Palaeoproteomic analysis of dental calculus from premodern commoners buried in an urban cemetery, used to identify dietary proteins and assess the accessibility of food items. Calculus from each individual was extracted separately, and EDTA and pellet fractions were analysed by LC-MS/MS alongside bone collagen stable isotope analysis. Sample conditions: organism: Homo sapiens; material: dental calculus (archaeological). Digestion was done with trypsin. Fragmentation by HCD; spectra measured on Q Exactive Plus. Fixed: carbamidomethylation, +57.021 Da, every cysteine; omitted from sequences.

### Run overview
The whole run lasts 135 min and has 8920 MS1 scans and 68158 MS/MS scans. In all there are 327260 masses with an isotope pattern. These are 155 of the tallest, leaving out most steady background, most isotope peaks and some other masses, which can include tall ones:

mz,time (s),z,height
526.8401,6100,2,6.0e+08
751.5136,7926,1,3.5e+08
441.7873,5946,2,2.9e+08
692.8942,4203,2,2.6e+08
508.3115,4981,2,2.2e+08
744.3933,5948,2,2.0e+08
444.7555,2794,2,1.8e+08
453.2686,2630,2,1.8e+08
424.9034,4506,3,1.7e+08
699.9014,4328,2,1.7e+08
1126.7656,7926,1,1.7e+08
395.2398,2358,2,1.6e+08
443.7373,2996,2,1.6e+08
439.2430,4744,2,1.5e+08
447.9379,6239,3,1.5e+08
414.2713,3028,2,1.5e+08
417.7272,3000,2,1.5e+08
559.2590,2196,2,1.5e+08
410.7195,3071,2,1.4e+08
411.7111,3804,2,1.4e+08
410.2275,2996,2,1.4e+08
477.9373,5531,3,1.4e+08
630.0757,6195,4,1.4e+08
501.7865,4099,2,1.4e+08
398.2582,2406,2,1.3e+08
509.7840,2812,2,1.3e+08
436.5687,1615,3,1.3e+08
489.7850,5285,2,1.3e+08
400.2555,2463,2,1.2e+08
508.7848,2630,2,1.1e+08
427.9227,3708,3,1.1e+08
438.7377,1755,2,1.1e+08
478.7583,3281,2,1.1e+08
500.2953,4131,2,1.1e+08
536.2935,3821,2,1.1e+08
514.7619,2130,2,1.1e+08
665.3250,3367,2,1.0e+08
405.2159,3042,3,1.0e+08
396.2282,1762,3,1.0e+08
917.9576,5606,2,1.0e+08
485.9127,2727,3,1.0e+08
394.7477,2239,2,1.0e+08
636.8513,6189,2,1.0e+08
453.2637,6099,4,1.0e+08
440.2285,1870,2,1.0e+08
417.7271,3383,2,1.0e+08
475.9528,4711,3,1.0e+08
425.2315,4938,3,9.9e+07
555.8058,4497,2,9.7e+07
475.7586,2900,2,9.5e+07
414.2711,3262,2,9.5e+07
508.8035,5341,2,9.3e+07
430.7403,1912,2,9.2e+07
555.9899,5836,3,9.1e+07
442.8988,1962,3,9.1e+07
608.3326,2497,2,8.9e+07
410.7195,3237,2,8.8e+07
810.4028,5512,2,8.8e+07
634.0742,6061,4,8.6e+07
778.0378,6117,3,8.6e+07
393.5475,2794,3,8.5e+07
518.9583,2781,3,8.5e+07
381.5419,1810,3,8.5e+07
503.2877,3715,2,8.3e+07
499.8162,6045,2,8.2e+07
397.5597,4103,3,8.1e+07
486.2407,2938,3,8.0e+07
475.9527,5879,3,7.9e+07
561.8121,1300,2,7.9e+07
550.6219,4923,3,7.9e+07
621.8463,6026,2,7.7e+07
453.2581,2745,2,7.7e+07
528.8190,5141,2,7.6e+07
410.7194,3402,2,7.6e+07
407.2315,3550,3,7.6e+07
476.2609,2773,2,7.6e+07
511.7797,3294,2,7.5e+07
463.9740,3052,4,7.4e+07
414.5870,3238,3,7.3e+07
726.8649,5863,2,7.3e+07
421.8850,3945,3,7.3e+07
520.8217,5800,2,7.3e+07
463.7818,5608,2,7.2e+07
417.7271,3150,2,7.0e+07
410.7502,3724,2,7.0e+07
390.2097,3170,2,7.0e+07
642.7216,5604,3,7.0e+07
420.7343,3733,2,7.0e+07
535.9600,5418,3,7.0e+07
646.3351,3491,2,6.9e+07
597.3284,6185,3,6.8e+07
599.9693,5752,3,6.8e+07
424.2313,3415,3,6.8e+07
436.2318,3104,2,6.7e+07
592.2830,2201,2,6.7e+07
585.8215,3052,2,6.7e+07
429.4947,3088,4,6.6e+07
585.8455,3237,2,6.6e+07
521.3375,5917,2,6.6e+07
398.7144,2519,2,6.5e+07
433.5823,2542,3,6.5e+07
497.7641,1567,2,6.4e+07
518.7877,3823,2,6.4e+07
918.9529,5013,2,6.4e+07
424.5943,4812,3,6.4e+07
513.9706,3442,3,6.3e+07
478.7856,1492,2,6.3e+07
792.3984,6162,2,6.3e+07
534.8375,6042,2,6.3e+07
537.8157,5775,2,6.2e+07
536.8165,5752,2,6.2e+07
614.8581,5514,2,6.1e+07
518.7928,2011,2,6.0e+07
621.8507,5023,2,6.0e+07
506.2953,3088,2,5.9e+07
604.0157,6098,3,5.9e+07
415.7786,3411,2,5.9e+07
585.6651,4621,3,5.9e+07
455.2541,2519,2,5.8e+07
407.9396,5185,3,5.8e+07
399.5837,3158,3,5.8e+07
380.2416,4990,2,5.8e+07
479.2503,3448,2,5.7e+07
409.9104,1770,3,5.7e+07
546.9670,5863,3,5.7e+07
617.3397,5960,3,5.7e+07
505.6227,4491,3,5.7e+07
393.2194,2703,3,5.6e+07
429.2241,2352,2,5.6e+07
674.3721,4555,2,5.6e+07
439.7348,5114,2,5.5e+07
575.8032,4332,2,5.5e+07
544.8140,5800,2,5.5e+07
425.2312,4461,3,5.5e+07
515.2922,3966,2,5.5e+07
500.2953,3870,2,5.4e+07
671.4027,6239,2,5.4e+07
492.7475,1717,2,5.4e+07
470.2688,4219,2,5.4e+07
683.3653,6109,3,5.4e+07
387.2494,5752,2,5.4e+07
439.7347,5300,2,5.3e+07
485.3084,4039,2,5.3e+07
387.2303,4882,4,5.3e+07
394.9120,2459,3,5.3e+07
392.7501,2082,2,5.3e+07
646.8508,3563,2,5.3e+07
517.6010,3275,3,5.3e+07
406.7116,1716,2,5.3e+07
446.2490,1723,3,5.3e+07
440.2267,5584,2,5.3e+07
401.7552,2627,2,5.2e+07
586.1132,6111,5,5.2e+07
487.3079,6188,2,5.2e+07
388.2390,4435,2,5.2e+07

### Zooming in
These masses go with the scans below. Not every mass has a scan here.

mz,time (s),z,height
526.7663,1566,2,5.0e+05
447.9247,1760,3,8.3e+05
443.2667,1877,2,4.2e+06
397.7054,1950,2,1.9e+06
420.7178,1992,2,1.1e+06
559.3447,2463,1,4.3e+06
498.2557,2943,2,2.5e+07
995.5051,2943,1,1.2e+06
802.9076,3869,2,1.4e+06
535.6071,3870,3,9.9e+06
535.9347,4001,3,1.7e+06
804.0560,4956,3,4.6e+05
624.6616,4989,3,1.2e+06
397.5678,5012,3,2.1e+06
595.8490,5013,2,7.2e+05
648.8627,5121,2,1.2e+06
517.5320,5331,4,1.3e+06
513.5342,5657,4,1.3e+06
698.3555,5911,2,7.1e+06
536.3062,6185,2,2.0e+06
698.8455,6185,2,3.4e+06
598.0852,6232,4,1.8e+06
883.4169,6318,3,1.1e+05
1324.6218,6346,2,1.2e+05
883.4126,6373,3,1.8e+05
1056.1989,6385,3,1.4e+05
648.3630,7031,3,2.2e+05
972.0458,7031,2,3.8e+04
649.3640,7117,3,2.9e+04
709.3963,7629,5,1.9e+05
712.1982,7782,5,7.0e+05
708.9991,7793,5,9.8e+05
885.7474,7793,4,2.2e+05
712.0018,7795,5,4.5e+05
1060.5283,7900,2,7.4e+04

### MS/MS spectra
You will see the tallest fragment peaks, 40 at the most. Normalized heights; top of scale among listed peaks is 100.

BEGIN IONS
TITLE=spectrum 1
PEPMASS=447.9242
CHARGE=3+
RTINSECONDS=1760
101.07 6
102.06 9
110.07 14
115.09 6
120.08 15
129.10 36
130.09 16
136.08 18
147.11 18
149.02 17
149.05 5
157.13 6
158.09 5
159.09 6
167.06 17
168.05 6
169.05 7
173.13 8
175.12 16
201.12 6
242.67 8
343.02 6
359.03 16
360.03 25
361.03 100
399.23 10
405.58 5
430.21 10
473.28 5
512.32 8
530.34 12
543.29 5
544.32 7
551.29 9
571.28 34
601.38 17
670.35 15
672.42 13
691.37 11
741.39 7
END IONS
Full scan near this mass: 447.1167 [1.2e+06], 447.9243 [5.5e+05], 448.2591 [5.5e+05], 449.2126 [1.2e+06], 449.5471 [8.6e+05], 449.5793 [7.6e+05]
Peak annotations: 147.11 -> y1 | 530.34 -> y4 | 601.38 -> y5 | 672.42 -> y6 | 571.28 -> b5 | 670.35 -> b6 | 741.39 -> b7 | 129.10 -> y1-H2O | 130.09 -> y1-NH3 | 102.06 -> a1 | 543.29 -> a5
Top candidate: ERVGEVAANIRK (good, 90%)

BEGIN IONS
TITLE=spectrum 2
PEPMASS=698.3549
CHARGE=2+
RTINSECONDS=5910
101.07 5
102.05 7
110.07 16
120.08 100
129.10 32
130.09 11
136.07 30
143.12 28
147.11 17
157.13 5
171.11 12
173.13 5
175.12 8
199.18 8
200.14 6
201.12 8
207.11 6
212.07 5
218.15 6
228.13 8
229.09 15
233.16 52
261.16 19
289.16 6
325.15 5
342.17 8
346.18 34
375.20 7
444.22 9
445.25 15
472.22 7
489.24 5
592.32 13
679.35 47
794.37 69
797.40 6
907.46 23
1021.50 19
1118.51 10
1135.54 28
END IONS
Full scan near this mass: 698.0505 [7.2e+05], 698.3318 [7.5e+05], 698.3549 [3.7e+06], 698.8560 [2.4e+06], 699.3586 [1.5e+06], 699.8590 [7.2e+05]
Peak annotations: 175.12 -> y1 | 289.16 -> y3 | 346.18 -> y4 | 445.25 -> y5 | 592.32 -> y6 | 679.35 -> y7 | 794.37 -> y8 | 907.46 -> y9 | 1021.50 -> y10 | 1135.54 -> y11 | 261.16 -> b2 | 375.20 -> b3 | 489.24 -> b4 | 1118.51 -> y11-NH3 | 472.22 -> b4-NH3 | 233.16 -> a2 | 200.14 -> int(LN-CO) | 228.13 -> int(LN) | 229.09 -> int(NN) | 342.17 -> int(LNN) | 120.08 -> imm F
Top candidate: FLNNLDSFVGGGR (firm, 99%)

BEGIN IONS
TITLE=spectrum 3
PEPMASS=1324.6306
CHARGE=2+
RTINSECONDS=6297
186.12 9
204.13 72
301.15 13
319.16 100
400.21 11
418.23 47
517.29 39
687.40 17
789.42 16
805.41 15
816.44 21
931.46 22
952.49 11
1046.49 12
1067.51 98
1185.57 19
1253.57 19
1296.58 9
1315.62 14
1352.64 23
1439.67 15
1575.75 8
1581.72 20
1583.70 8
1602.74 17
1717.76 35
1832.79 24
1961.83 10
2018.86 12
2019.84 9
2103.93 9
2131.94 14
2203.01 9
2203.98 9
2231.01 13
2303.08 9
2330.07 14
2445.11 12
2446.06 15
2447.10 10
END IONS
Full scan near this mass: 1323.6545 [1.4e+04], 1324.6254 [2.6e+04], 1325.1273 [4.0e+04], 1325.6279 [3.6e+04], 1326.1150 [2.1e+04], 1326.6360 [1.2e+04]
Peak annotations: 204.13 -> y2 | 319.16 -> y3 | 418.23 -> y4 | 517.29 -> y5 | 687.40 -> y7 | 816.44 -> y8 | 931.46 -> y9 | 1046.49 -> y10 | 1296.58 -> y12 | 1581.72 -> y15 | 1185.57 -> y22(2+) | 805.41 -> b7 | 952.49 -> b8 | 1067.51 -> b9 | 1253.57 -> b11 | 1352.64 -> b12 | 1439.67 -> b13 | 1602.74 -> b14 | 1717.76 -> b15 | 1832.79 -> b16 | 1961.83 -> b17 | 2018.86 -> b18 | 2131.94 -> b19 | 2231.01 -> b20 | 2330.07 -> b21 | 2445.11 -> b22 | 186.12 -> y2-H2O | 301.15 -> y3-H2O | 400.21 -> y4-H2O | 2103.93 -> a19 | 2203.01 -> a20 | 1315.62 -> p-H2O(2+)
Top candidate: YDSILGRFDGEVSYDDEGIVVDGK (good, 90%)

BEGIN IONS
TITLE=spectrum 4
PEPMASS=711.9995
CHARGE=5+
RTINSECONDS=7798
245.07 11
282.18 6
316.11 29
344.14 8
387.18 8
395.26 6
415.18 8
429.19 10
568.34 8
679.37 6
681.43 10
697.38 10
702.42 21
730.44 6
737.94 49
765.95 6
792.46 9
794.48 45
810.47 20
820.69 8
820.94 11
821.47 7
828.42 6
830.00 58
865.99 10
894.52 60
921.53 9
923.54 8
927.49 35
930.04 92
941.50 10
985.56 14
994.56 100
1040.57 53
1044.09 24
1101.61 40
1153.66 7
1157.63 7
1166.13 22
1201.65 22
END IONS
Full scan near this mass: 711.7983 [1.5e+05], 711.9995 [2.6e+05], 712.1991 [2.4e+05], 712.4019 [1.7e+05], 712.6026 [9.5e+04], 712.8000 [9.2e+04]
Peak annotations: 702.42 -> y12(2+) | 737.94 -> y13(2+) | 794.48 -> y14(2+) | 830.00 -> y15(2+) | 894.52 -> y16(2+) | 930.04 -> y17(2+) | 994.56 -> y18(2+) | 1044.09 -> y19(2+) | 1101.61 -> y20(2+) | 1166.13 -> y21(2+) | 1201.65 -> y22(2+) | 921.53 -> y17-NH3(2+) | 985.56 -> y18-H2O(2+) | 245.07 -> int(ED) | 282.18 -> int(PLA) | 316.11 -> int(AED) | 344.14 -> int(EDV) | 395.26 -> int(PLAI) | 415.18 -> int(AEDV) | 429.19 -> int(IAED)
Top candidate: VM[Oxidation]QSGKPLAIIAEDVEAEALATLVVNRIRGTFK (good, 90%)

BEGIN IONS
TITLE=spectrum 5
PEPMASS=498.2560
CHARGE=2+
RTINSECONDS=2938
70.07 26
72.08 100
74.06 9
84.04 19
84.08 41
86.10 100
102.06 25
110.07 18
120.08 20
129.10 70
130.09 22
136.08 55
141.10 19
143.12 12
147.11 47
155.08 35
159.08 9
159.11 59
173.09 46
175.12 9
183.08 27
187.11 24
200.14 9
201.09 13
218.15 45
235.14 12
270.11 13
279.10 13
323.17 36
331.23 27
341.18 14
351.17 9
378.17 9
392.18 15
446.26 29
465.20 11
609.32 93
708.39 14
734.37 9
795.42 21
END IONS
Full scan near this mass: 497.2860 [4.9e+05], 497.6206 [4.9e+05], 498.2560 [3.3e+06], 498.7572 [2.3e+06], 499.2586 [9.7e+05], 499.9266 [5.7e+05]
Peak annotations: 147.11 -> y1 | 218.15 -> y2 | 331.23 -> y3 | 446.26 -> y4 | 609.32 -> y5 | 708.39 -> y6 | 795.42 -> y7 | 201.09 -> b2 | 129.10 -> y1-H2O | 130.09 -> y1-NH3 | 200.14 -> y2-H2O | 183.08 -> b2-H2O | 270.11 -> b3-H2O | 102.06 -> a1 | 173.09 -> a2 | 159.08 -> int(AS) | 159.11 -> int(SV-CO) | 187.11 -> int(SV) | 279.10 -> int(YD) | 378.17 -> int(VYD) | 392.18 -> int(YDI) | 465.20 -> int(SVYD) | 72.08 -> imm V | 84.04 -> imm E-H2O | 84.08 -> imm K-NH3 | 86.10 -> imm L/I | 136.08 -> imm Y
Top candidate: EASVYDIAK (firm, 99%)

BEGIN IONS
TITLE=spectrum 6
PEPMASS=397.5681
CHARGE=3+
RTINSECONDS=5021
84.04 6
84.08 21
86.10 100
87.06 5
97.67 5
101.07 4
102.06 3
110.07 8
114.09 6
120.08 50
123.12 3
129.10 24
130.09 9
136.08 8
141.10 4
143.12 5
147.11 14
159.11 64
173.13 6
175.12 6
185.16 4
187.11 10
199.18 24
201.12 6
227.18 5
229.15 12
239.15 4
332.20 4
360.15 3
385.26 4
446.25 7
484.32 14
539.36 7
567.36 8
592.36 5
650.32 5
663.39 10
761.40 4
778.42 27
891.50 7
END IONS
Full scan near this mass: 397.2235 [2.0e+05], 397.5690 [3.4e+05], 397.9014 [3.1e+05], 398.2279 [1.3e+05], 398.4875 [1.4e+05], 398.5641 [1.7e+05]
Peak annotations: 147.11 -> y1 | 592.36 -> y5 | 663.39 -> y6 | 332.20 -> y6(2+) | 778.42 -> y7 | 891.50 -> y8 | 446.25 -> y8(2+) | 187.11 -> b2 | 129.10 -> y1-H2O | 130.09 -> y1-NH3 | 201.12 -> y2-NH3 | 761.40 -> y7-NH3 | 159.11 -> a2 | 199.18 -> int(LL-CO) | 227.18 -> int(LL) | 84.08 -> imm K-NH3 | 86.10 -> imm L/I | 120.08 -> imm F
Top candidate: SVLLDAFRAAK (firm, 99%)

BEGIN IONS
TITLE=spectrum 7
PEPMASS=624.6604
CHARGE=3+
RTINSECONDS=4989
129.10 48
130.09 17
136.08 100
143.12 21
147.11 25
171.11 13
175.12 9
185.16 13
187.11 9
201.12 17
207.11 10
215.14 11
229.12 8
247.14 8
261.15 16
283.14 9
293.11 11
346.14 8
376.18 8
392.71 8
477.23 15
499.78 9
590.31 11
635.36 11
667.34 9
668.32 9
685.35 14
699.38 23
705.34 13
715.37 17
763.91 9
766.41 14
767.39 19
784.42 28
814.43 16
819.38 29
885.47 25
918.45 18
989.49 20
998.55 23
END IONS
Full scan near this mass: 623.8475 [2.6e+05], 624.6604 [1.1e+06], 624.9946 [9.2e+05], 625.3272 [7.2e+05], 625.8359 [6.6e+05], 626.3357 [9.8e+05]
Peak annotations: 147.11 -> y1 | 261.15 -> y2 | 376.18 -> y3 | 477.23 -> y4 | 590.31 -> y5 | 705.34 -> y6 | 819.38 -> y7 | 918.45 -> y8 | 989.49 -> y9 | 685.35 -> b6 | 784.42 -> b7 | 392.71 -> b7(2+) | 129.10 -> y1-H2O | 130.09 -> y1-NH3 | 667.34 -> b6-H2O | 668.32 -> b6-NH3 | 766.41 -> b7-H2O | 767.39 -> b7-NH3
Top candidate: QKADLEVVAVNDLTDNK (firm, 99%)

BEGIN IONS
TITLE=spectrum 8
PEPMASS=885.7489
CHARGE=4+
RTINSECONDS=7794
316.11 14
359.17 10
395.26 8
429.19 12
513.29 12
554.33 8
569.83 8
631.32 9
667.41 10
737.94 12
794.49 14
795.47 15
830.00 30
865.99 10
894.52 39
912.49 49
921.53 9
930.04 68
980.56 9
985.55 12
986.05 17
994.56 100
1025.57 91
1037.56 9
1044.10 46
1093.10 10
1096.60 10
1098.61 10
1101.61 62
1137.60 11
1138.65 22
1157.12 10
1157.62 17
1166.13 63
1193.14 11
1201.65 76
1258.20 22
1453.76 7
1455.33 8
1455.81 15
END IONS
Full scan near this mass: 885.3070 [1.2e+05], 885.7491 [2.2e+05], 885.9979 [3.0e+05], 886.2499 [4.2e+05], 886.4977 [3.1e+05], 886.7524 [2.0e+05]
Compared with scan 4, the neutral mass is about 15.99 Da lighter. The peaks in common include that scan's y15(2+), y16(2+), y17(2+), y18(2+), y19(2+), y20(2+), y21(2+) and y22(2+).
Peak annotations: 737.94 -> y13(2+) | 794.49 -> y14(2+) | 830.00 -> y15(2+) | 894.52 -> y16(2+) | 930.04 -> y17(2+) | 994.56 -> y18(2+) | 1044.10 -> y19(2+) | 1101.61 -> y20(2+) | 1166.13 -> y21(2+) | 1201.65 -> y22(2+) | 1258.20 -> y23(2+) | 359.17 -> b3 | 631.32 -> b6 | 912.49 -> b9 | 1025.57 -> b10 | 513.29 -> b10(2+) | 1138.65 -> b11 | 569.83 -> b11(2+) | 1453.76 -> b14 | 921.53 -> y17-NH3(2+) | 985.55 -> y18-H2O(2+) | 986.05 -> y18-NH3(2+) | 1093.10 -> y20-NH3(2+) | 1157.12 -> y21-H2O(2+) | 1157.62 -> y21-NH3(2+) | 1193.14 -> y22-NH3(2+) | 316.11 -> int(AED) | 395.26 -> int(PLAI) | 429.19 -> int(IAED)
Top candidate: VMQSGKPLAIIAEDVEAEALATLVVNRIRGTFK (good, 90%)

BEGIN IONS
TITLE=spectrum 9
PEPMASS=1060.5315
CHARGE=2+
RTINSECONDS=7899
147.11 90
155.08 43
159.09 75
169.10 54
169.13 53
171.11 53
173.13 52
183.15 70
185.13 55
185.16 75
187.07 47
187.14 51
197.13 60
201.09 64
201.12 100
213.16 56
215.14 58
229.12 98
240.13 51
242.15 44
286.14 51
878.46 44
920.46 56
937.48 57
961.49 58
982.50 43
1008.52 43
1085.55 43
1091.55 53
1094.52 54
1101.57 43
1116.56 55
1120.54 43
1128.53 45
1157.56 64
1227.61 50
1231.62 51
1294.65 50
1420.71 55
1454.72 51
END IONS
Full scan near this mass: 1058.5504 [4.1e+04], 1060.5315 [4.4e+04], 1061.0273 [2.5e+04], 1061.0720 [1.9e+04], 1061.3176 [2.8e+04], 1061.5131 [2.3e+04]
Peak annotations: no ion series assigned
Top candidate: not identified

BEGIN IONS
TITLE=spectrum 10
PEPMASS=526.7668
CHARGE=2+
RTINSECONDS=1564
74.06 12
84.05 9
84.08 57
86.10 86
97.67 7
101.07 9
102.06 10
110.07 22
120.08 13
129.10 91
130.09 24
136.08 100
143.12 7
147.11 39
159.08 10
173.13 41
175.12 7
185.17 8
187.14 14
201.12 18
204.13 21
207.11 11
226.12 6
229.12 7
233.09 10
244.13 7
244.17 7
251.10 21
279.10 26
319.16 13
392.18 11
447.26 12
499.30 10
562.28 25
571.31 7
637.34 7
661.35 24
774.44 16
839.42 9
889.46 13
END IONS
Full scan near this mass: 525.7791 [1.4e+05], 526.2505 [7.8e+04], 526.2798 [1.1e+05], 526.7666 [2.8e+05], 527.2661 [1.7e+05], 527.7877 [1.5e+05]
Peak annotations: 147.11 -> y1 | 204.13 -> y2 | 319.16 -> y3 | 447.26 -> y4 | 562.28 -> y5 | 661.35 -> y6 | 774.44 -> y7 | 889.46 -> y8 | 279.10 -> b2 | 392.18 -> b3 | 129.10 -> y1-H2O | 130.09 -> y1-NH3 | 251.10 -> a2 | 201.12 -> int(DL-CO) | 229.12 -> int(DL) | 244.13 -> int(DK) | 84.08 -> imm K-NH3 | 86.10 -> imm L/I | 136.08 -> imm Y
Top candidate: YDLVDKDGK (firm, 99%)

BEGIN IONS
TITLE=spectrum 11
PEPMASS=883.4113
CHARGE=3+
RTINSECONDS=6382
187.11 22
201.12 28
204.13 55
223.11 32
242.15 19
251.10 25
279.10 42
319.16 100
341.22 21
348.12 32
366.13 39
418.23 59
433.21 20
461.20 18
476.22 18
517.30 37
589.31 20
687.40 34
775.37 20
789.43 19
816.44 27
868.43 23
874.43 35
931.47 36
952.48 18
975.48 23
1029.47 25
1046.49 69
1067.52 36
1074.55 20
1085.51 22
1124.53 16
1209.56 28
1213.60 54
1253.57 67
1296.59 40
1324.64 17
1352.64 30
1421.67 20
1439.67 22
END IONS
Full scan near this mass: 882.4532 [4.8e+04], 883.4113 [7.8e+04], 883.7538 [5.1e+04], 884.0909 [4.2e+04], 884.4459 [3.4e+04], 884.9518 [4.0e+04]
Same neutral mass as scan 3, at another charge. Shared peaks include scan 3's y3, y4, y5, y7, y8, y9, y10 and y12.
Peak annotations: 204.13 -> y2 | 319.16 -> y3 | 418.23 -> y4 | 517.30 -> y5 | 687.40 -> y7 | 816.44 -> y8 | 931.47 -> y9 | 1046.49 -> y10 | 1209.56 -> y11 | 1296.59 -> y12 | 1085.51 -> y20(2+) | 279.10 -> b2 | 366.13 -> b3 | 952.48 -> b8 | 1067.52 -> b9 | 1124.53 -> b10 | 1253.57 -> b11 | 1352.64 -> b12 | 1439.67 -> b13 | 187.11 -> y2-NH3 | 1029.47 -> y10-NH3 | 348.12 -> b3-H2O | 461.20 -> b4-H2O | 1421.67 -> b13-H2O | 251.10 -> a2 | 1324.64 -> a12 | 201.12 -> int(SI) | 476.22 -> int(GRFD)
Top candidate: YDSILGRFDGEVSYDDEGIVVDGK (good, 90%)

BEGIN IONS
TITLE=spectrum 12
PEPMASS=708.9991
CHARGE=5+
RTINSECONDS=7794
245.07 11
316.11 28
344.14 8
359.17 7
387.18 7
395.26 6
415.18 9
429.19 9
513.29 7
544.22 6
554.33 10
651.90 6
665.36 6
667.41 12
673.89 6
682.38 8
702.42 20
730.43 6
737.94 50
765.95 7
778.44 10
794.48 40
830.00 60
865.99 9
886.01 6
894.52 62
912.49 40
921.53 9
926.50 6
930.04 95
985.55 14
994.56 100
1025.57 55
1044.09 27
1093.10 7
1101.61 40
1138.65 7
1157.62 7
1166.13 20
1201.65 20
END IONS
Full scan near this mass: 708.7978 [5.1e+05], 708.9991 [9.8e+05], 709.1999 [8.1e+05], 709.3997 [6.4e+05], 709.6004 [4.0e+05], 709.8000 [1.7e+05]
Peak annotations: 651.90 -> y11(2+) | 702.42 -> y12(2+) | 737.94 -> y13(2+) | 794.48 -> y14(2+) | 830.00 -> y15(2+) | 894.52 -> y16(2+) | 930.04 -> y17(2+) | 994.56 -> y18(2+) | 1044.09 -> y19(2+) | 1101.61 -> y20(2+) | 1166.13 -> y21(2+) | 1201.65 -> y22(2+) | 359.17 -> b3 | 912.49 -> b9 | 1025.57 -> b10 | 513.29 -> b10(2+) | 1138.65 -> b11 | 886.01 -> y16-NH3(2+) | 921.53 -> y17-NH3(2+) | 985.55 -> y18-H2O(2+) | 1093.10 -> y20-NH3(2+) | 1157.62 -> y21-NH3(2+) | 245.07 -> int(ED) | 316.11 -> int(AED) | 344.14 -> int(EDV) | 395.26 -> int(PLAI) | 415.18 -> int(AEDV) | 429.19 -> int(IAED)
Top candidate: VMQSGKPLAIIAEDVEAEALATLVVNRIRGTFK selected as M+1 (good, 90%)

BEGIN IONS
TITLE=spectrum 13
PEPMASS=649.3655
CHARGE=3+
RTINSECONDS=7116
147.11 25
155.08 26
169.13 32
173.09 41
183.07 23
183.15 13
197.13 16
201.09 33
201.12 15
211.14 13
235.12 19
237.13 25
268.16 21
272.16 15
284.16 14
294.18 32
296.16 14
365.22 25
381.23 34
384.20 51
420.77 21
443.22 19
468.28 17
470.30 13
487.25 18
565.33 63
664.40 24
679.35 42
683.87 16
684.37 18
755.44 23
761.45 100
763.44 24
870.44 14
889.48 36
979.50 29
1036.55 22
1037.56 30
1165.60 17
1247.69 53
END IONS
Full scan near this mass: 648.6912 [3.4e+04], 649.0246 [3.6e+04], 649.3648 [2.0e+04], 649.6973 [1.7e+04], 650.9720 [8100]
Peak annotations: 147.11 -> y1 | 294.18 -> y2 | 365.22 -> y3 | 565.33 -> y5 | 664.40 -> y6 | 761.45 -> y7 | 381.23 -> y7(2+) | 1037.56 -> y9 | 1247.69 -> y11 | 201.09 -> b2 | 683.87 -> y12-H2O(2+) | 183.07 -> b2-H2O | 296.16 -> b3-H2O | 443.22 -> b4-H2O | 679.35 -> b6-H2O | 889.48 -> b8-H2O | 1036.55 -> b9-H2O | 1165.60 -> b10-H2O | 173.09 -> a2 | 169.13 -> int(PV-CO) | 183.15 -> int(PL-CO) | 197.13 -> int(PV) | 201.12 -> int(SL) | 211.14 -> int(PL) | 235.12 -> int(HP) | 237.13 -> int(VH) | 272.16 -> int(SLA) | 284.16 -> int(PVS) | 384.20 -> int(FVH) | 468.28 -> int(PVSLA) | 487.25 -> int(PLFQ[Deamidated]) | 684.37 -> y12-H2O(2+) M+1
Top candidate: EAIFVHPLFQ[Deamidated]PVSLAFK selected as M+2 (good, 85%)

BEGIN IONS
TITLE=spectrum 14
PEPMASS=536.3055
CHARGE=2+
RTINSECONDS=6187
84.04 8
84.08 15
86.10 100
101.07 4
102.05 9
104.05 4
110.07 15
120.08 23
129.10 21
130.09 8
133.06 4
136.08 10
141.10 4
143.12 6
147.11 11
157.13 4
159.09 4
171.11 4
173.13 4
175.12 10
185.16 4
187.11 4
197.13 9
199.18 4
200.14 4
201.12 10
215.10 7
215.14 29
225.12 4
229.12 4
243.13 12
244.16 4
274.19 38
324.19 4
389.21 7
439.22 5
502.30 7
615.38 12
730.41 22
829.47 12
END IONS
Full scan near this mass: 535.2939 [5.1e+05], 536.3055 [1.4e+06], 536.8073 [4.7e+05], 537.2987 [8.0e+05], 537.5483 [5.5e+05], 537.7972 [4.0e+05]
Peak annotations: 175.12 -> y1 | 274.19 -> y2 | 389.21 -> y3 | 502.30 -> y4 | 615.38 -> y5 | 730.41 -> y6 | 829.47 -> y7 | 243.13 -> b2 | 225.12 -> b2-H2O | 324.19 -> b3-H2O | 439.22 -> b4-H2O | 102.05 -> a1 | 215.14 -> a2 | 187.11 -> int(VD-CO) | 201.12 -> int(DL-CO) | 215.10 -> int(VD) | 229.12 -> int(DL) | 84.04 -> imm E-H2O | 86.10 -> imm L/I
Top candidate: ELVDLLN[Deamidated]VR (firm, 98%)

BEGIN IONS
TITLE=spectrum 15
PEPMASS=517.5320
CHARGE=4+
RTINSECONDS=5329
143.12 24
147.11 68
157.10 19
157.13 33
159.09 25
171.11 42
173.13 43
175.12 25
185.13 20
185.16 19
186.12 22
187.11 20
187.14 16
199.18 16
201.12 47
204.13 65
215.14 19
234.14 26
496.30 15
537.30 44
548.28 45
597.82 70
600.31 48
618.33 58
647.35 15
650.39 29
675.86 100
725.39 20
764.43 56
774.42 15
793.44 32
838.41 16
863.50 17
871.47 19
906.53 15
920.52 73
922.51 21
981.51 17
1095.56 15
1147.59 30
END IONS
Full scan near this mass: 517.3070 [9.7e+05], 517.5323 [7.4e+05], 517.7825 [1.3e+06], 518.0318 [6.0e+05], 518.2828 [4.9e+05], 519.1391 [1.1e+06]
Peak annotations: 147.11 -> y1 | 204.13 -> y2 | 838.41 -> y7 | 1095.56 -> y9 | 548.28 -> y9(2+) | 597.82 -> y10(2+) | 647.35 -> y11(2+) | 675.86 -> y12(2+) | 725.39 -> y13(2+) | 618.33 -> b6 | 774.42 -> b8 | 537.30 -> b11(2+) | 186.12 -> y2-H2O | 187.11 -> y2-NH3 | 600.31 -> b6-H2O | 157.10 -> int(VG) | 157.13 -> int(AL-CO) | 173.13 -> int(TV-CO) | 185.13 -> int(AL) | 187.14 -> int(LT-CO) | 201.12 -> int(TV) | 215.14 -> int(LT)
Top candidate: KM[Oxidation]GALTVGVVTRPFNFEGK (firm, 99%)

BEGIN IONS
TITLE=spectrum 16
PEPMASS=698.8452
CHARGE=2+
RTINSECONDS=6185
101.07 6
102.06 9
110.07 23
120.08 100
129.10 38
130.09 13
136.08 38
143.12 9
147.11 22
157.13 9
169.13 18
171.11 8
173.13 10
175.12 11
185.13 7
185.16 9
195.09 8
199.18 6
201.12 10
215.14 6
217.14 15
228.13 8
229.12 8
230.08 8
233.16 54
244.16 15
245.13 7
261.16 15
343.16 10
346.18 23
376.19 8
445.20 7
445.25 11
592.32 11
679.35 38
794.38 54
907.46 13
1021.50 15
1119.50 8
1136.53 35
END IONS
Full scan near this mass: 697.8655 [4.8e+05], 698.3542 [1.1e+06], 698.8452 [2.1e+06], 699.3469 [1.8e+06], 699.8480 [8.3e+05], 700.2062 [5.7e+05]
Relative to scan 2, the neutral mass is about 0.98 Da heavier. Recurring here: that scan's y1, y4, y5, y6, y7, y8, y9 and y10. Shifted by that mass: that scan's b3 to 376.19, y11 to 1136.53.
Peak annotations: 175.12 -> y1 | 346.18 -> y4 | 445.25 -> y5 | 592.32 -> y6 | 679.35 -> y7 | 794.38 -> y8 | 907.46 -> y9 | 1021.50 -> y10 | 1136.53 -> y11 | 261.16 -> b2 | 376.19 -> b3 | 1119.50 -> y11-NH3 | 233.16 -> a2 | 201.12 -> int(LN[Deamidated]-CO) | 228.13 -> int(NL) | 229.12 -> int(LN[Deamidated]) | 230.08 -> int(N[Deamidated]N) | 343.16 -> int(LN[Deamidated]N) | 120.08 -> imm F
Top candidate: FLN[Deamidated]NLDSFVGGGR (firm, 99%)

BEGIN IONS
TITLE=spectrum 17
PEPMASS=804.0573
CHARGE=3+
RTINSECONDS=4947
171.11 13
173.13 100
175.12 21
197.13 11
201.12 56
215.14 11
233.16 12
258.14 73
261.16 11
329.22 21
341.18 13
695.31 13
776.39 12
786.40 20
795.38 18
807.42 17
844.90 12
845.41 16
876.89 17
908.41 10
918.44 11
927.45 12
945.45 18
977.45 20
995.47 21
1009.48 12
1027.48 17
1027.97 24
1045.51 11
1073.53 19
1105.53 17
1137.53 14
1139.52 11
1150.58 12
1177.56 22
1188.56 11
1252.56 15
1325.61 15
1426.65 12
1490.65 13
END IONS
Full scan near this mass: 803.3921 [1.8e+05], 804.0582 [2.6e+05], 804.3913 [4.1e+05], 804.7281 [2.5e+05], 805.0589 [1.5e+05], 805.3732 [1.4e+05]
Peak annotations: 175.12 -> y1 | 908.41 -> y8 | 1009.48 -> y9 | 1137.53 -> y10 | 1252.56 -> y11 | 695.31 -> y12(2+) | 1490.65 -> y13 | 876.89 -> y15(2+) | 1027.48 -> y18(2+) | 1105.53 -> y20(2+) | 201.12 -> b2 | 258.14 -> b3 | 1073.53 -> y10-CH4SO | 1325.61 -> y12-CH4SO | 1426.65 -> y13-CH4SO | 844.90 -> y15-CH4SO(2+) | 995.47 -> y18-CH4SO(2+) | 173.13 -> a2 | 171.11 -> int(LG) | 197.13 -> int(LT-H2O) | 215.14 -> int(LT) | 845.41 -> y15-CH4SO(2+) M+1 | 1027.97 -> y18(2+) M+1
Top candidate: SLGVTTVYVTHDQTEALTM[Oxidation]GDR (firm, 99%)

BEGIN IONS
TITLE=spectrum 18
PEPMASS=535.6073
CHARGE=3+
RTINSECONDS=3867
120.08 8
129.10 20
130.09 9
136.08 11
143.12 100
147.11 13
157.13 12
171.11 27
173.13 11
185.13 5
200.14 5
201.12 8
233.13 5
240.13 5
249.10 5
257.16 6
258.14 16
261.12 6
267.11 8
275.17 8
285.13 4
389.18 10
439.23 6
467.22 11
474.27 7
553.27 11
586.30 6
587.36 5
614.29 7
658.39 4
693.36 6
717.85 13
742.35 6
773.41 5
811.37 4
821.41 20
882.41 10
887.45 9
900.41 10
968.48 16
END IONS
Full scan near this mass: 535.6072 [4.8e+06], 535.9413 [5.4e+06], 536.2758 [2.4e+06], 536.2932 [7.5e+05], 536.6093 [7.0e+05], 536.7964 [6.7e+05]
Peak annotations: 147.11 -> y1 | 275.17 -> y2 | 693.36 -> y6 | 821.41 -> y8 | 968.48 -> y9 | 553.27 -> y10(2+) | 717.85 -> y13(2+) | 171.11 -> b2 | 258.14 -> b3 | 129.10 -> y1-H2O | 130.09 -> y1-NH3 | 257.16 -> y2-H2O | 240.13 -> b3-H2O | 143.12 -> a2 | 173.13 -> int(SL-CO) | 201.12 -> int(SL) | 233.13 -> int(PY-CO) | 249.10 -> int(EH-H2O) | 261.12 -> int(PY) | 267.11 -> int(EH) | 285.13 -> int(HF) | 389.18 -> int(PYQ) | 467.22 -> int(SLEH) | 120.08 -> imm F | 136.08 -> imm Y
Top candidate: AVSLEHFGASAPYQK (firm, 99%)
Further peaks fit a co-eluting peptide: ALNDALGIER, 2+, precursor 536.29. Ions: 185.13 -> b2 | 474.27 -> y4 | 658.39 -> y6 | 773.41 -> y7 | 887.45 -> y8

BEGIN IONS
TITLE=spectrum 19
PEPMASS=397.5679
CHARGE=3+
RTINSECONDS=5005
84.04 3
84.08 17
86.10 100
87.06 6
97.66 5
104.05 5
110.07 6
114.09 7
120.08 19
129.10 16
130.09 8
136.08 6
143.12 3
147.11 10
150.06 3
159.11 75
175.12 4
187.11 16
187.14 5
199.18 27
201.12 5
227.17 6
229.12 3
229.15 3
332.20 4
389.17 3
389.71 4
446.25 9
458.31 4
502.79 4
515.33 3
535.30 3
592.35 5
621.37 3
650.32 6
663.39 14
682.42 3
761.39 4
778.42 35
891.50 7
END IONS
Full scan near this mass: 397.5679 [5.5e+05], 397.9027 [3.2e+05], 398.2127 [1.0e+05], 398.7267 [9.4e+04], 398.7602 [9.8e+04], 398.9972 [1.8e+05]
Same precursor as scan 6 and at about the same time. Shared peaks include that scan's b2, y1, y5, y6, y6(2+), y7, y8 and y8(2+).
Peak annotations: 147.11 -> y1 | 592.35 -> y5 | 663.39 -> y6 | 332.20 -> y6(2+) | 778.42 -> y7 | 389.71 -> y7(2+) | 891.50 -> y8 | 446.25 -> y8(2+) | 502.79 -> y9(2+) | 187.11 -> b2 | 129.10 -> y1-H2O | 130.09 -> y1-NH3 | 201.12 -> y2-NH3 | 761.39 -> y7-NH3 | 159.11 -> a2 | 199.18 -> int(LL-CO) | 227.17 -> int(LL) | 229.12 -> int(LD) | 84.08 -> imm K-NH3 | 86.10 -> imm L/I | 120.08 -> imm F
Top candidate: SVLLDAFRAAK (firm, 99%)

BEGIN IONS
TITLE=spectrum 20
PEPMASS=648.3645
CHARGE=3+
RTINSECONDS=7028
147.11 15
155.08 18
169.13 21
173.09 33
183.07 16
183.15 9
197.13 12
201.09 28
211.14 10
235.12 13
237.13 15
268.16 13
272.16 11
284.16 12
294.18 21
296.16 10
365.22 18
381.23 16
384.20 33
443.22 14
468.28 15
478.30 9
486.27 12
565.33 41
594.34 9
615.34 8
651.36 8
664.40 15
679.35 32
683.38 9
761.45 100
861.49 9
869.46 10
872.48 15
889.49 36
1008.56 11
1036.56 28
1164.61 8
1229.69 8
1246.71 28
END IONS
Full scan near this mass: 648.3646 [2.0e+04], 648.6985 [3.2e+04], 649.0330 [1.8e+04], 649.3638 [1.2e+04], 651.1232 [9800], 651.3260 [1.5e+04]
Peak annotations: 147.11 -> y1 | 294.18 -> y2 | 365.22 -> y3 | 478.30 -> y4 | 565.33 -> y5 | 664.40 -> y6 | 761.45 -> y7 | 381.23 -> y7(2+) | 1246.71 -> y11 | 201.09 -> b2 | 872.48 -> y8-NH3 | 1229.69 -> y11-NH3 | 615.34 -> y11-NH3(2+) | 683.38 -> y12-H2O(2+) | 183.07 -> b2-H2O | 296.16 -> b3-H2O | 443.22 -> b4-H2O | 679.35 -> b6-H2O | 889.49 -> b8-H2O | 1036.56 -> b9-H2O | 1164.61 -> b10-H2O | 173.09 -> a2 | 169.13 -> int(PV-CO) | 183.15 -> int(PL-CO) | 197.13 -> int(PV) | 211.14 -> int(PL) | 235.12 -> int(HP) | 237.13 -> int(VH) | 272.16 -> int(SLA) | 284.16 -> int(PVS) | 384.20 -> int(FVH) | 468.28 -> int(PVSLA) | 486.27 -> int(PLFQ)
Top candidate: EAIFVHPLFQPVSLAFK (firm, 99%)

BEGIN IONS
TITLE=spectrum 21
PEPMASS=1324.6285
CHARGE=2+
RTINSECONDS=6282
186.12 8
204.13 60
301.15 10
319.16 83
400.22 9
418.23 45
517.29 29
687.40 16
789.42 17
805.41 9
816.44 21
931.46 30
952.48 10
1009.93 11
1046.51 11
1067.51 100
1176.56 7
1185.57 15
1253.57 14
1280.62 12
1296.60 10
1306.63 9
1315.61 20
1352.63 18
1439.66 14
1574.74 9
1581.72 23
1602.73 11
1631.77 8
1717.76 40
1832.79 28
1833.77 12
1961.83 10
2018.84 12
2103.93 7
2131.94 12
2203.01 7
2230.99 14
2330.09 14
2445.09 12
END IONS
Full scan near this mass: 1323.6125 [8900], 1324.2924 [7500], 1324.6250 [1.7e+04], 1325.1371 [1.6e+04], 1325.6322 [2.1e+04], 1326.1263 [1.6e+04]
The same precursor as scan 3 and at about the same time. Recurring here: scan 3's y5, y7, y8, y9, y10, y12, y15 and y22(2+).
Peak annotations: 204.13 -> y2 | 319.16 -> y3 | 418.23 -> y4 | 517.29 -> y5 | 687.40 -> y7 | 816.44 -> y8 | 931.46 -> y9 | 1046.51 -> y10 | 1296.60 -> y12 | 1581.72 -> y15 | 1185.57 -> y22(2+) | 805.41 -> b7 | 952.48 -> b8 | 1067.51 -> b9 | 1253.57 -> b11 | 1352.63 -> b12 | 1439.66 -> b13 | 1602.73 -> b14 | 1717.76 -> b15 | 1832.79 -> b16 | 1961.83 -> b17 | 2018.84 -> b18 | 1009.93 -> b18(2+) | 2131.94 -> b19 | 2230.99 -> b20 | 2330.09 -> b21 | 2445.09 -> b22 | 186.12 -> y2-H2O | 301.15 -> y3-H2O | 400.22 -> y4-H2O | 1176.56 -> y22-H2O(2+) | 1574.74 -> a14 | 2103.93 -> a19 | 2203.01 -> a20 | 1315.61 -> p-H2O(2+)
Top candidate: YDSILGRFDGEVSYDDEGIVVDGK (good, 90%)

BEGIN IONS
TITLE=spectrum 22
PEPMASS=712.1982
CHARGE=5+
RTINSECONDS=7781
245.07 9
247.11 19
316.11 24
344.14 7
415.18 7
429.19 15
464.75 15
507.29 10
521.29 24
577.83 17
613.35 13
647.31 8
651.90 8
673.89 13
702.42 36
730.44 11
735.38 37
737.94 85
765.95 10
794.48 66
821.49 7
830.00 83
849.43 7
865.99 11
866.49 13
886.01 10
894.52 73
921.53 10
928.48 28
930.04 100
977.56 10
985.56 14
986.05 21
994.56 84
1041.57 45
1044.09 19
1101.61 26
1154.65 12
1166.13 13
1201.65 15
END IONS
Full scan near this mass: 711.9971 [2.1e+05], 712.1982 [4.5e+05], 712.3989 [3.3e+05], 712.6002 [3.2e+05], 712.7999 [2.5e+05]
Peak annotations: 651.90 -> y11(2+) | 702.42 -> y12(2+) | 737.94 -> y13(2+) | 794.48 -> y14(2+) | 830.00 -> y15(2+) | 894.52 -> y16(2+) | 930.04 -> y17(2+) | 994.56 -> y18(2+) | 1044.09 -> y19(2+) | 1101.61 -> y20(2+) | 1166.13 -> y21(2+) | 1201.65 -> y22(2+) | 247.11 -> b2 | 647.31 -> b6 | 928.48 -> b9 | 464.75 -> b9(2+) | 1041.57 -> b10 | 521.29 -> b10(2+) | 1154.65 -> b11 | 577.83 -> b11(2+) | 613.35 -> b12(2+) | 735.38 -> b14(2+) | 849.43 -> b16(2+) | 821.49 -> y15-NH3(2+) | 886.01 -> y16-NH3(2+) | 921.53 -> y17-NH3(2+) | 985.56 -> y18-H2O(2+) | 986.05 -> y18-NH3(2+) | 977.56 -> b10-CH4SO | 245.07 -> int(ED) | 316.11 -> int(AED) | 344.14 -> int(EDV) | 415.18 -> int(AEDV) | 429.19 -> int(IAED)
Top candidate: VM[Oxidation]QSGKPLAIIAEDVEAEALATLVVNRIRGTFK selected as M+1 (firm, 99%)

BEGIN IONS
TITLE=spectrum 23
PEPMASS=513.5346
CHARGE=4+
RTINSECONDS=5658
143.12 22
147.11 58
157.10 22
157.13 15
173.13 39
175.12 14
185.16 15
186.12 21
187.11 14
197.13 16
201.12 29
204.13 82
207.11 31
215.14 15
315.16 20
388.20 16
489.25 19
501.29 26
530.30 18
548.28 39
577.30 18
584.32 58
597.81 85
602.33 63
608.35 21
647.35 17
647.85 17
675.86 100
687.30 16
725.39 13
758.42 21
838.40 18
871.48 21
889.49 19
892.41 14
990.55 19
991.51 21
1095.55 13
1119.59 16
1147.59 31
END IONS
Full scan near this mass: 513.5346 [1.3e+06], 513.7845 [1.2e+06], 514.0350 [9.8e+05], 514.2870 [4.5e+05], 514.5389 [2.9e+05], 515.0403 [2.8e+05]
Relative to scan 15, the neutral mass is about 15.99 Da lighter. Recurring here: scan 15's y2, y7, y9, y9(2+), y10(2+), y11(2+), y12(2+) and y13(2+). Shifted by that mass: that scan's b6 to 602.33, b8 to 758.42.
Peak annotations: 147.11 -> y1 | 204.13 -> y2 | 838.40 -> y7 | 1095.55 -> y9 | 548.28 -> y9(2+) | 597.81 -> y10(2+) | 647.35 -> y11(2+) | 675.86 -> y12(2+) | 725.39 -> y13(2+) | 388.20 -> b4 | 501.29 -> b5 | 602.33 -> b6 | 758.42 -> b8 | 186.12 -> y2-H2O | 187.11 -> y2-NH3 | 315.16 -> y3-H2O | 584.32 -> b6-H2O | 157.10 -> int(VG) | 173.13 -> int(TV-CO) | 197.13 -> int(LT-H2O) | 201.12 -> int(TV) | 215.14 -> int(LT) | 647.85 -> y11(2+) M+1
Top candidate: KMGALTVGVVTRPFNFEGK (firm, 99%)

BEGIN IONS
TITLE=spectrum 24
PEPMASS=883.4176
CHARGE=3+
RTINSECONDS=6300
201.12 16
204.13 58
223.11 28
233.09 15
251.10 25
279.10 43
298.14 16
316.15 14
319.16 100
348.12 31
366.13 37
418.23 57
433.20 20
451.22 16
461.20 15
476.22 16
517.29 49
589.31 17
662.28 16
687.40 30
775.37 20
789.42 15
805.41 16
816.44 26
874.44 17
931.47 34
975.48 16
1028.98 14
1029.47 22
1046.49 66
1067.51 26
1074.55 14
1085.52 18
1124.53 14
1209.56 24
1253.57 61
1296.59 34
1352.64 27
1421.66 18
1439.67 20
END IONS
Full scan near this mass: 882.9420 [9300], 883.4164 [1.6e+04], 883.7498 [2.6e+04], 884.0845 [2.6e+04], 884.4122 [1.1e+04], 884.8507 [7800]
Same neutral mass as scan 21, at another charge and at about the same time. Recurring here: that scan's y3, y4, y5, y7, y8, y9, y10 and y12.
Peak annotations: 204.13 -> y2 | 319.16 -> y3 | 418.23 -> y4 | 517.29 -> y5 | 687.40 -> y7 | 816.44 -> y8 | 931.47 -> y9 | 1046.49 -> y10 | 1209.56 -> y11 | 1296.59 -> y12 | 1028.98 -> y19(2+) | 1085.52 -> y20(2+) | 279.10 -> b2 | 366.13 -> b3 | 805.41 -> b7 | 1067.51 -> b9 | 1124.53 -> b10 | 1253.57 -> b11 | 1352.64 -> b12 | 1439.67 -> b13 | 1029.47 -> y10-NH3 | 348.12 -> b3-H2O | 461.20 -> b4-H2O | 1421.66 -> b13-H2O | 251.10 -> a2 | 201.12 -> int(SI) | 298.14 -> int(DSI-H2O) | 316.15 -> int(DSI) | 476.22 -> int(GRFD)
Top candidate: YDSILGRFDGEVSYDDEGIVVDGK (firm, 99%)

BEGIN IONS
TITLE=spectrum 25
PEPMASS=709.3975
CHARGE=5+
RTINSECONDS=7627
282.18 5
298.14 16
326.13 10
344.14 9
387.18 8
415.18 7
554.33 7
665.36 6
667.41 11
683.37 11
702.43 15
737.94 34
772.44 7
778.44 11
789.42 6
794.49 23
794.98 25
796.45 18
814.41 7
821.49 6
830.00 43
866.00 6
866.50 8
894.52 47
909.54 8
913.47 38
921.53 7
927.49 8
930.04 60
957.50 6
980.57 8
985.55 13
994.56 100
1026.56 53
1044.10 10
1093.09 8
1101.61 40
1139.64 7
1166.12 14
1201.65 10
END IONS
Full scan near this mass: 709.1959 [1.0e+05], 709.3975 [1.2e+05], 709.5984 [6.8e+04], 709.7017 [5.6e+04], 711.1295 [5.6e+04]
Peak annotations: 702.43 -> y12(2+) | 737.94 -> y13(2+) | 794.49 -> y14(2+) | 830.00 -> y15(2+) | 894.52 -> y16(2+) | 930.04 -> y17(2+) | 994.56 -> y18(2+) | 1044.10 -> y19(2+) | 1101.61 -> y20(2+) | 1166.12 -> y21(2+) | 1201.65 -> y22(2+) | 913.47 -> b9 | 1026.56 -> b10 | 1139.64 -> b11 | 821.49 -> y15-NH3(2+) | 921.53 -> y17-NH3(2+) | 985.55 -> y18-H2O(2+) | 1093.09 -> y20-NH3(2+) | 282.18 -> int(PLA) | 326.13 -> int(EDV-H2O) | 344.14 -> int(EDV) | 415.18 -> int(AEDV) | 794.98 -> y14(2+) M+1
Top candidate: VMQ[Deamidated]SGKPLAIIAEDVEAEALATLVVNRIRGTFK selected as M+2 (good, 90%)

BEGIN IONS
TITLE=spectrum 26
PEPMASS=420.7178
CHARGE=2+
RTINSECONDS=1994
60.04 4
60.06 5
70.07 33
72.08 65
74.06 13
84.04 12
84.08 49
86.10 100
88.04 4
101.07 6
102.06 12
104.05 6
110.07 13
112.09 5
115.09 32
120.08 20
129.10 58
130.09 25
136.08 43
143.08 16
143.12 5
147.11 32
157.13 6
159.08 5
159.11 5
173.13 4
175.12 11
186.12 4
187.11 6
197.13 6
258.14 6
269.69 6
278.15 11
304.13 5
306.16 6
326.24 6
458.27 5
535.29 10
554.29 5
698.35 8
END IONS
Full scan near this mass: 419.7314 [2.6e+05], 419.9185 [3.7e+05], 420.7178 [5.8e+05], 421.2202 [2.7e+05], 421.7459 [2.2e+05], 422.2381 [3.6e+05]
Peak annotations: 147.11 -> y1 | 278.15 -> y2 | 535.29 -> y5 | 698.35 -> y6 | 143.08 -> b2 | 129.10 -> y1-H2O | 130.09 -> y1-NH3 | 115.09 -> a2 | 258.14 -> int(SAV) | 60.04 -> imm S | 72.08 -> imm V | 84.08 -> imm K-NH3 | 104.05 -> imm M | 136.08 -> imm Y
Top candidate: AAYSAVMK (fair, 65%)

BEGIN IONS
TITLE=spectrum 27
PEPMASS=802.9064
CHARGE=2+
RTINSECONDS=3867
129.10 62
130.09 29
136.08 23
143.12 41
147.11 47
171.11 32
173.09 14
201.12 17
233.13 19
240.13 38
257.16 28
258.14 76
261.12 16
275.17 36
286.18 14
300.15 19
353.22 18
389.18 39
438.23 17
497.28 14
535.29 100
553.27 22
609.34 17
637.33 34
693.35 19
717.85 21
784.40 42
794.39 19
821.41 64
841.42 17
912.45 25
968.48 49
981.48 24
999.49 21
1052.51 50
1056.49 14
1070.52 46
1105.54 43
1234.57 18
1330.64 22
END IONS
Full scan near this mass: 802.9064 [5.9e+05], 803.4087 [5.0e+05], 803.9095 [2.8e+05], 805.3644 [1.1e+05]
The same neutral mass as scan 18, at another charge and at about the same time. Shared peaks include that scan's b3, y1, y2, y6, y8, y9, y10(2+) and y13(2+).
Peak annotations: 147.11 -> y1 | 275.17 -> y2 | 438.23 -> y3 | 535.29 -> y4 | 693.35 -> y6 | 821.41 -> y8 | 968.48 -> y9 | 1105.54 -> y10 | 553.27 -> y10(2+) | 1234.57 -> y11 | 717.85 -> y13(2+) | 171.11 -> b2 | 258.14 -> b3 | 637.33 -> b6 | 784.40 -> b7 | 841.42 -> b8 | 912.45 -> b9 | 999.49 -> b10 | 1070.52 -> b11 | 1330.64 -> b13 | 129.10 -> y1-H2O | 130.09 -> y1-NH3 | 257.16 -> y2-H2O | 240.13 -> b3-H2O | 353.22 -> b4-H2O | 981.48 -> b10-H2O | 1052.51 -> b11-H2O | 143.12 -> a2 | 609.34 -> a6 | 794.39 -> p-NH3(2+) | 201.12 -> int(SL) | 233.13 -> int(PY-CO) | 261.12 -> int(PY) | 389.18 -> int(PYQ) | 136.08 -> imm Y
Top candidate: AVSLEHFGASAPYQK (firm, 99%)

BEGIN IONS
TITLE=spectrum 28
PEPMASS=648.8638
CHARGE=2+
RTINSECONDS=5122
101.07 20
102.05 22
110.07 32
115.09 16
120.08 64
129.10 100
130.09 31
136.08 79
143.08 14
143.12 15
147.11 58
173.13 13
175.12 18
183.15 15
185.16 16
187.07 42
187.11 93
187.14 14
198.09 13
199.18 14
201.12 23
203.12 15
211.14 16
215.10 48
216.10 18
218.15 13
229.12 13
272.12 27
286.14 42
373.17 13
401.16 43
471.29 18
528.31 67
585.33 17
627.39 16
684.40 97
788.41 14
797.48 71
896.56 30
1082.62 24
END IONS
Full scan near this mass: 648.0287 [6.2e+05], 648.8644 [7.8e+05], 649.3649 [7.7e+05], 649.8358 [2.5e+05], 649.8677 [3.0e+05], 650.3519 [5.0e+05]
Peak annotations: 147.11 -> y1 | 471.29 -> y5 | 528.31 -> y6 | 627.39 -> y7 | 684.40 -> y8 | 797.48 -> y9 | 896.56 -> y10 | 1082.62 -> y12 | 215.10 -> b2 | 272.12 -> b3 | 401.16 -> b4 | 129.10 -> y1-H2O | 130.09 -> y1-NH3 | 187.11 -> a2 | 373.17 -> a4 | 187.07 -> int(GE) | 201.12 -> int(EV-CO) | 229.12 -> int(EV) | 286.14 -> int(VGE) | 102.05 -> imm E
Top candidate: DVGEVLGVGPAGVK (firm, 99%)

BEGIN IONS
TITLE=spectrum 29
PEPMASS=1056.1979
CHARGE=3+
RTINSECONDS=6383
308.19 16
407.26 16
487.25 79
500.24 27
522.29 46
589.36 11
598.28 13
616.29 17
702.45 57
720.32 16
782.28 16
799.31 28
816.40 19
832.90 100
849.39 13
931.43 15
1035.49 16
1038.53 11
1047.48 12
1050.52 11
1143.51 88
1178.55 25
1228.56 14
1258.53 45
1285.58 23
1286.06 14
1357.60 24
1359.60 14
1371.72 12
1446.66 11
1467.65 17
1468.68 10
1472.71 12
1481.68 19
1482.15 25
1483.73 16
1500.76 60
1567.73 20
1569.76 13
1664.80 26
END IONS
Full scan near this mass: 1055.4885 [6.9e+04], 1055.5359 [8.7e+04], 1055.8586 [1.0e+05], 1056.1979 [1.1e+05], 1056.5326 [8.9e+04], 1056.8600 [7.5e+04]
Peak annotations: 487.25 -> y4 | 616.29 -> y5 | 816.40 -> y7 | 931.43 -> y8 | 1143.51 -> y10 | 1258.53 -> y11 | 1357.60 -> y12 | 1567.73 -> y14 | 1664.80 -> y15 | 832.90 -> y15(2+) | 589.36 -> b5 | 702.45 -> b6 | 1371.72 -> b12 | 1500.76 -> b13 | 598.28 -> y5-H2O | 1483.73 -> b13-NH3 | 308.19 -> int(PPI) | 407.26 -> int(PPIV) | 522.29 -> int(PPIVD)
Top candidate: KLLSFLPQNNSEEPPIVDPDDSIEPNEK selected as M+2 (good, 90%)

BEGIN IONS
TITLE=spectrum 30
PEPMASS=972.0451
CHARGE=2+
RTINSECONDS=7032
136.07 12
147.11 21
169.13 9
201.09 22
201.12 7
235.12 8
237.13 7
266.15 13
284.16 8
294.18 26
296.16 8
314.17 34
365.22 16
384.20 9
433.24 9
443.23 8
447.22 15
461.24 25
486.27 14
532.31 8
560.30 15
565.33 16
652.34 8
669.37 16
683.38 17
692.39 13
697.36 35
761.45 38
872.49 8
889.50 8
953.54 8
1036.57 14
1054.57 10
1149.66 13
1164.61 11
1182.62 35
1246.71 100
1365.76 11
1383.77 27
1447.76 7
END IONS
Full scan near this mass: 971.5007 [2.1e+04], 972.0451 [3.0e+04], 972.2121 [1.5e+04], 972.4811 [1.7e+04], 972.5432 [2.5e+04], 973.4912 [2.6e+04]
Same neutral mass as scan 20, at another charge and at about the same time. The peaks in common include scan 20's b2, y1, y2, y3, y5, y7 and y11.
Peak annotations: 147.11 -> y1 | 294.18 -> y2 | 365.22 -> y3 | 565.33 -> y5 | 761.45 -> y7 | 889.50 -> y8 | 1036.57 -> y9 | 1149.66 -> y10 | 1246.71 -> y11 | 1383.77 -> y12 | 692.39 -> y12(2+) | 201.09 -> b2 | 314.17 -> b3 | 461.24 -> b4 | 560.30 -> b5 | 697.36 -> b6 | 1054.57 -> b9 | 1182.62 -> b10 | 872.49 -> y8-NH3 | 1365.76 -> y12-H2O | 683.38 -> y12-H2O(2+) | 296.16 -> b3-H2O | 443.23 -> b4-H2O | 1164.61 -> b10-H2O | 1447.76 -> b13-H2O | 433.24 -> a4 | 532.31 -> a5 | 669.37 -> a6 | 201.12 -> int(SL) | 235.12 -> int(HP) | 237.13 -> int(VH) | 266.15 -> int(PVS-H2O) | 284.16 -> int(PVS) | 384.20 -> int(FVH) | 486.27 -> int(PLFQ)
Top candidate: EAIFVHPLFQPVSLAFK (firm, 99%)

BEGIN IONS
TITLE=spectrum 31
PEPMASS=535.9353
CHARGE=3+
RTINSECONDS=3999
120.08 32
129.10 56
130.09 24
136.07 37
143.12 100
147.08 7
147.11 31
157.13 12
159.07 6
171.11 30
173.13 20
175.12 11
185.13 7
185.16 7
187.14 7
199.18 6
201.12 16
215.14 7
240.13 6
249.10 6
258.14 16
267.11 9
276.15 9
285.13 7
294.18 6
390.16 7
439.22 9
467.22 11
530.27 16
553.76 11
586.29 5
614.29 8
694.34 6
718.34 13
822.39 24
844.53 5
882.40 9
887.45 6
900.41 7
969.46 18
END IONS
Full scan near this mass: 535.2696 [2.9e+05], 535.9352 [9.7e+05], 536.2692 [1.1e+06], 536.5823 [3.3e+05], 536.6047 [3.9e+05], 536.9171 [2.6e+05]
Relative to scan 18, this peptide measures about 0.98 Da heavier. Shared peaks include scan 18's b2, b3 and y1. Shifted by that mass, divided by the ion's charge: that scan's y2 to 276.15, y6 to 694.34, y8 to 822.39, y9 to 969.46, y10(2+) to 553.76.
Peak annotations: 147.11 -> y1 | 276.15 -> y2 | 694.34 -> y6 | 822.39 -> y8 | 969.46 -> y9 | 553.76 -> y10(2+) | 718.34 -> y13(2+) | 171.11 -> b2 | 258.14 -> b3 | 129.10 -> y1-H2O | 130.09 -> y1-NH3 | 240.13 -> b3-H2O | 143.12 -> a2 | 159.07 -> int(AS) | 173.13 -> int(SL-CO) | 201.12 -> int(SL) | 249.10 -> int(EH-H2O) | 267.11 -> int(EH) | 285.13 -> int(HF) | 390.16 -> int(PYQ[Deamidated]) | 467.22 -> int(SLEH) | 120.08 -> imm F | 136.07 -> imm Y
Top candidate: AVSLEHFGASAPYQ[Deamidated]K (firm, 99%)

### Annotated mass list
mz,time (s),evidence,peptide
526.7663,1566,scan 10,YDLVDKDGK
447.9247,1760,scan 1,ERVGEVAANIRK
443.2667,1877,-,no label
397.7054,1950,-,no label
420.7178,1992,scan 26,AAYSAVMK (uncertain)
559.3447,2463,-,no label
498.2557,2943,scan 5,EASVYDIAK
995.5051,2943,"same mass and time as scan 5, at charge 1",EASVYDIAK
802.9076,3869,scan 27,AVSLEHFGASAPYQK
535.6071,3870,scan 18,AVSLEHFGASAPYQK
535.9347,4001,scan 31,AVSLEHFGASAPYQ[Deamidated]K
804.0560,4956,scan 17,SLGVTTVYVTHDQTEALTM[Oxidation]GDR
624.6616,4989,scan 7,QKADLEVVAVNDLTDNK
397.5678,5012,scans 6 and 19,SVLLDAFRAAK
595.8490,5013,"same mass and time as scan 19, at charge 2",SVLLDAFRAAK
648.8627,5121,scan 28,DVGEVLGVGPAGVK
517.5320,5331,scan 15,KM[Oxidation]GALTVGVVTRPFNFEGK
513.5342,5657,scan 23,KMGALTVGVVTRPFNFEGK
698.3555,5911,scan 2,FLNNLDSFVGGGR
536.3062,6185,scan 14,ELVDLLN[Deamidated]VR
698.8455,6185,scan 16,FLN[Deamidated]NLDSFVGGGR
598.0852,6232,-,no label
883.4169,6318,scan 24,YDSILGRFDGEVSYDDEGIVVDGK
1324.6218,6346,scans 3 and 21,YDSILGRFDGEVSYDDEGIVVDGK
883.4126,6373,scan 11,YDSILGRFDGEVSYDDEGIVVDGK
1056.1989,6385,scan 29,KLLSFLPQNNSEEPPIVDPDDSIEPNEK selected as M+2
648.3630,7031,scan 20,EAIFVHPLFQPVSLAFK
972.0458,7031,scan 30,EAIFVHPLFQPVSLAFK
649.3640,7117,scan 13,EAIFVHPLFQ[Deamidated]PVSLAFK selected as M+2
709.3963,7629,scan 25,VMQ[Deamidated]SGKPLAIIAEDVEAEALATLVVNRIRGTFK selected as M+2
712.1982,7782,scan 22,VM[Oxidation]QSGKPLAIIAEDVEAEALATLVVNRIRGTFK selected as M+1
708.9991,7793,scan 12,VMQSGKPLAIIAEDVEAEALATLVVNRIRGTFK selected as M+1
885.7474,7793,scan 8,VMQSGKPLAIIAEDVEAEALATLVVNRIRGTFK
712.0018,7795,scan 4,VM[Oxidation]QSGKPLAIIAEDVEAEALATLVVNRIRGTFK
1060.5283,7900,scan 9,no label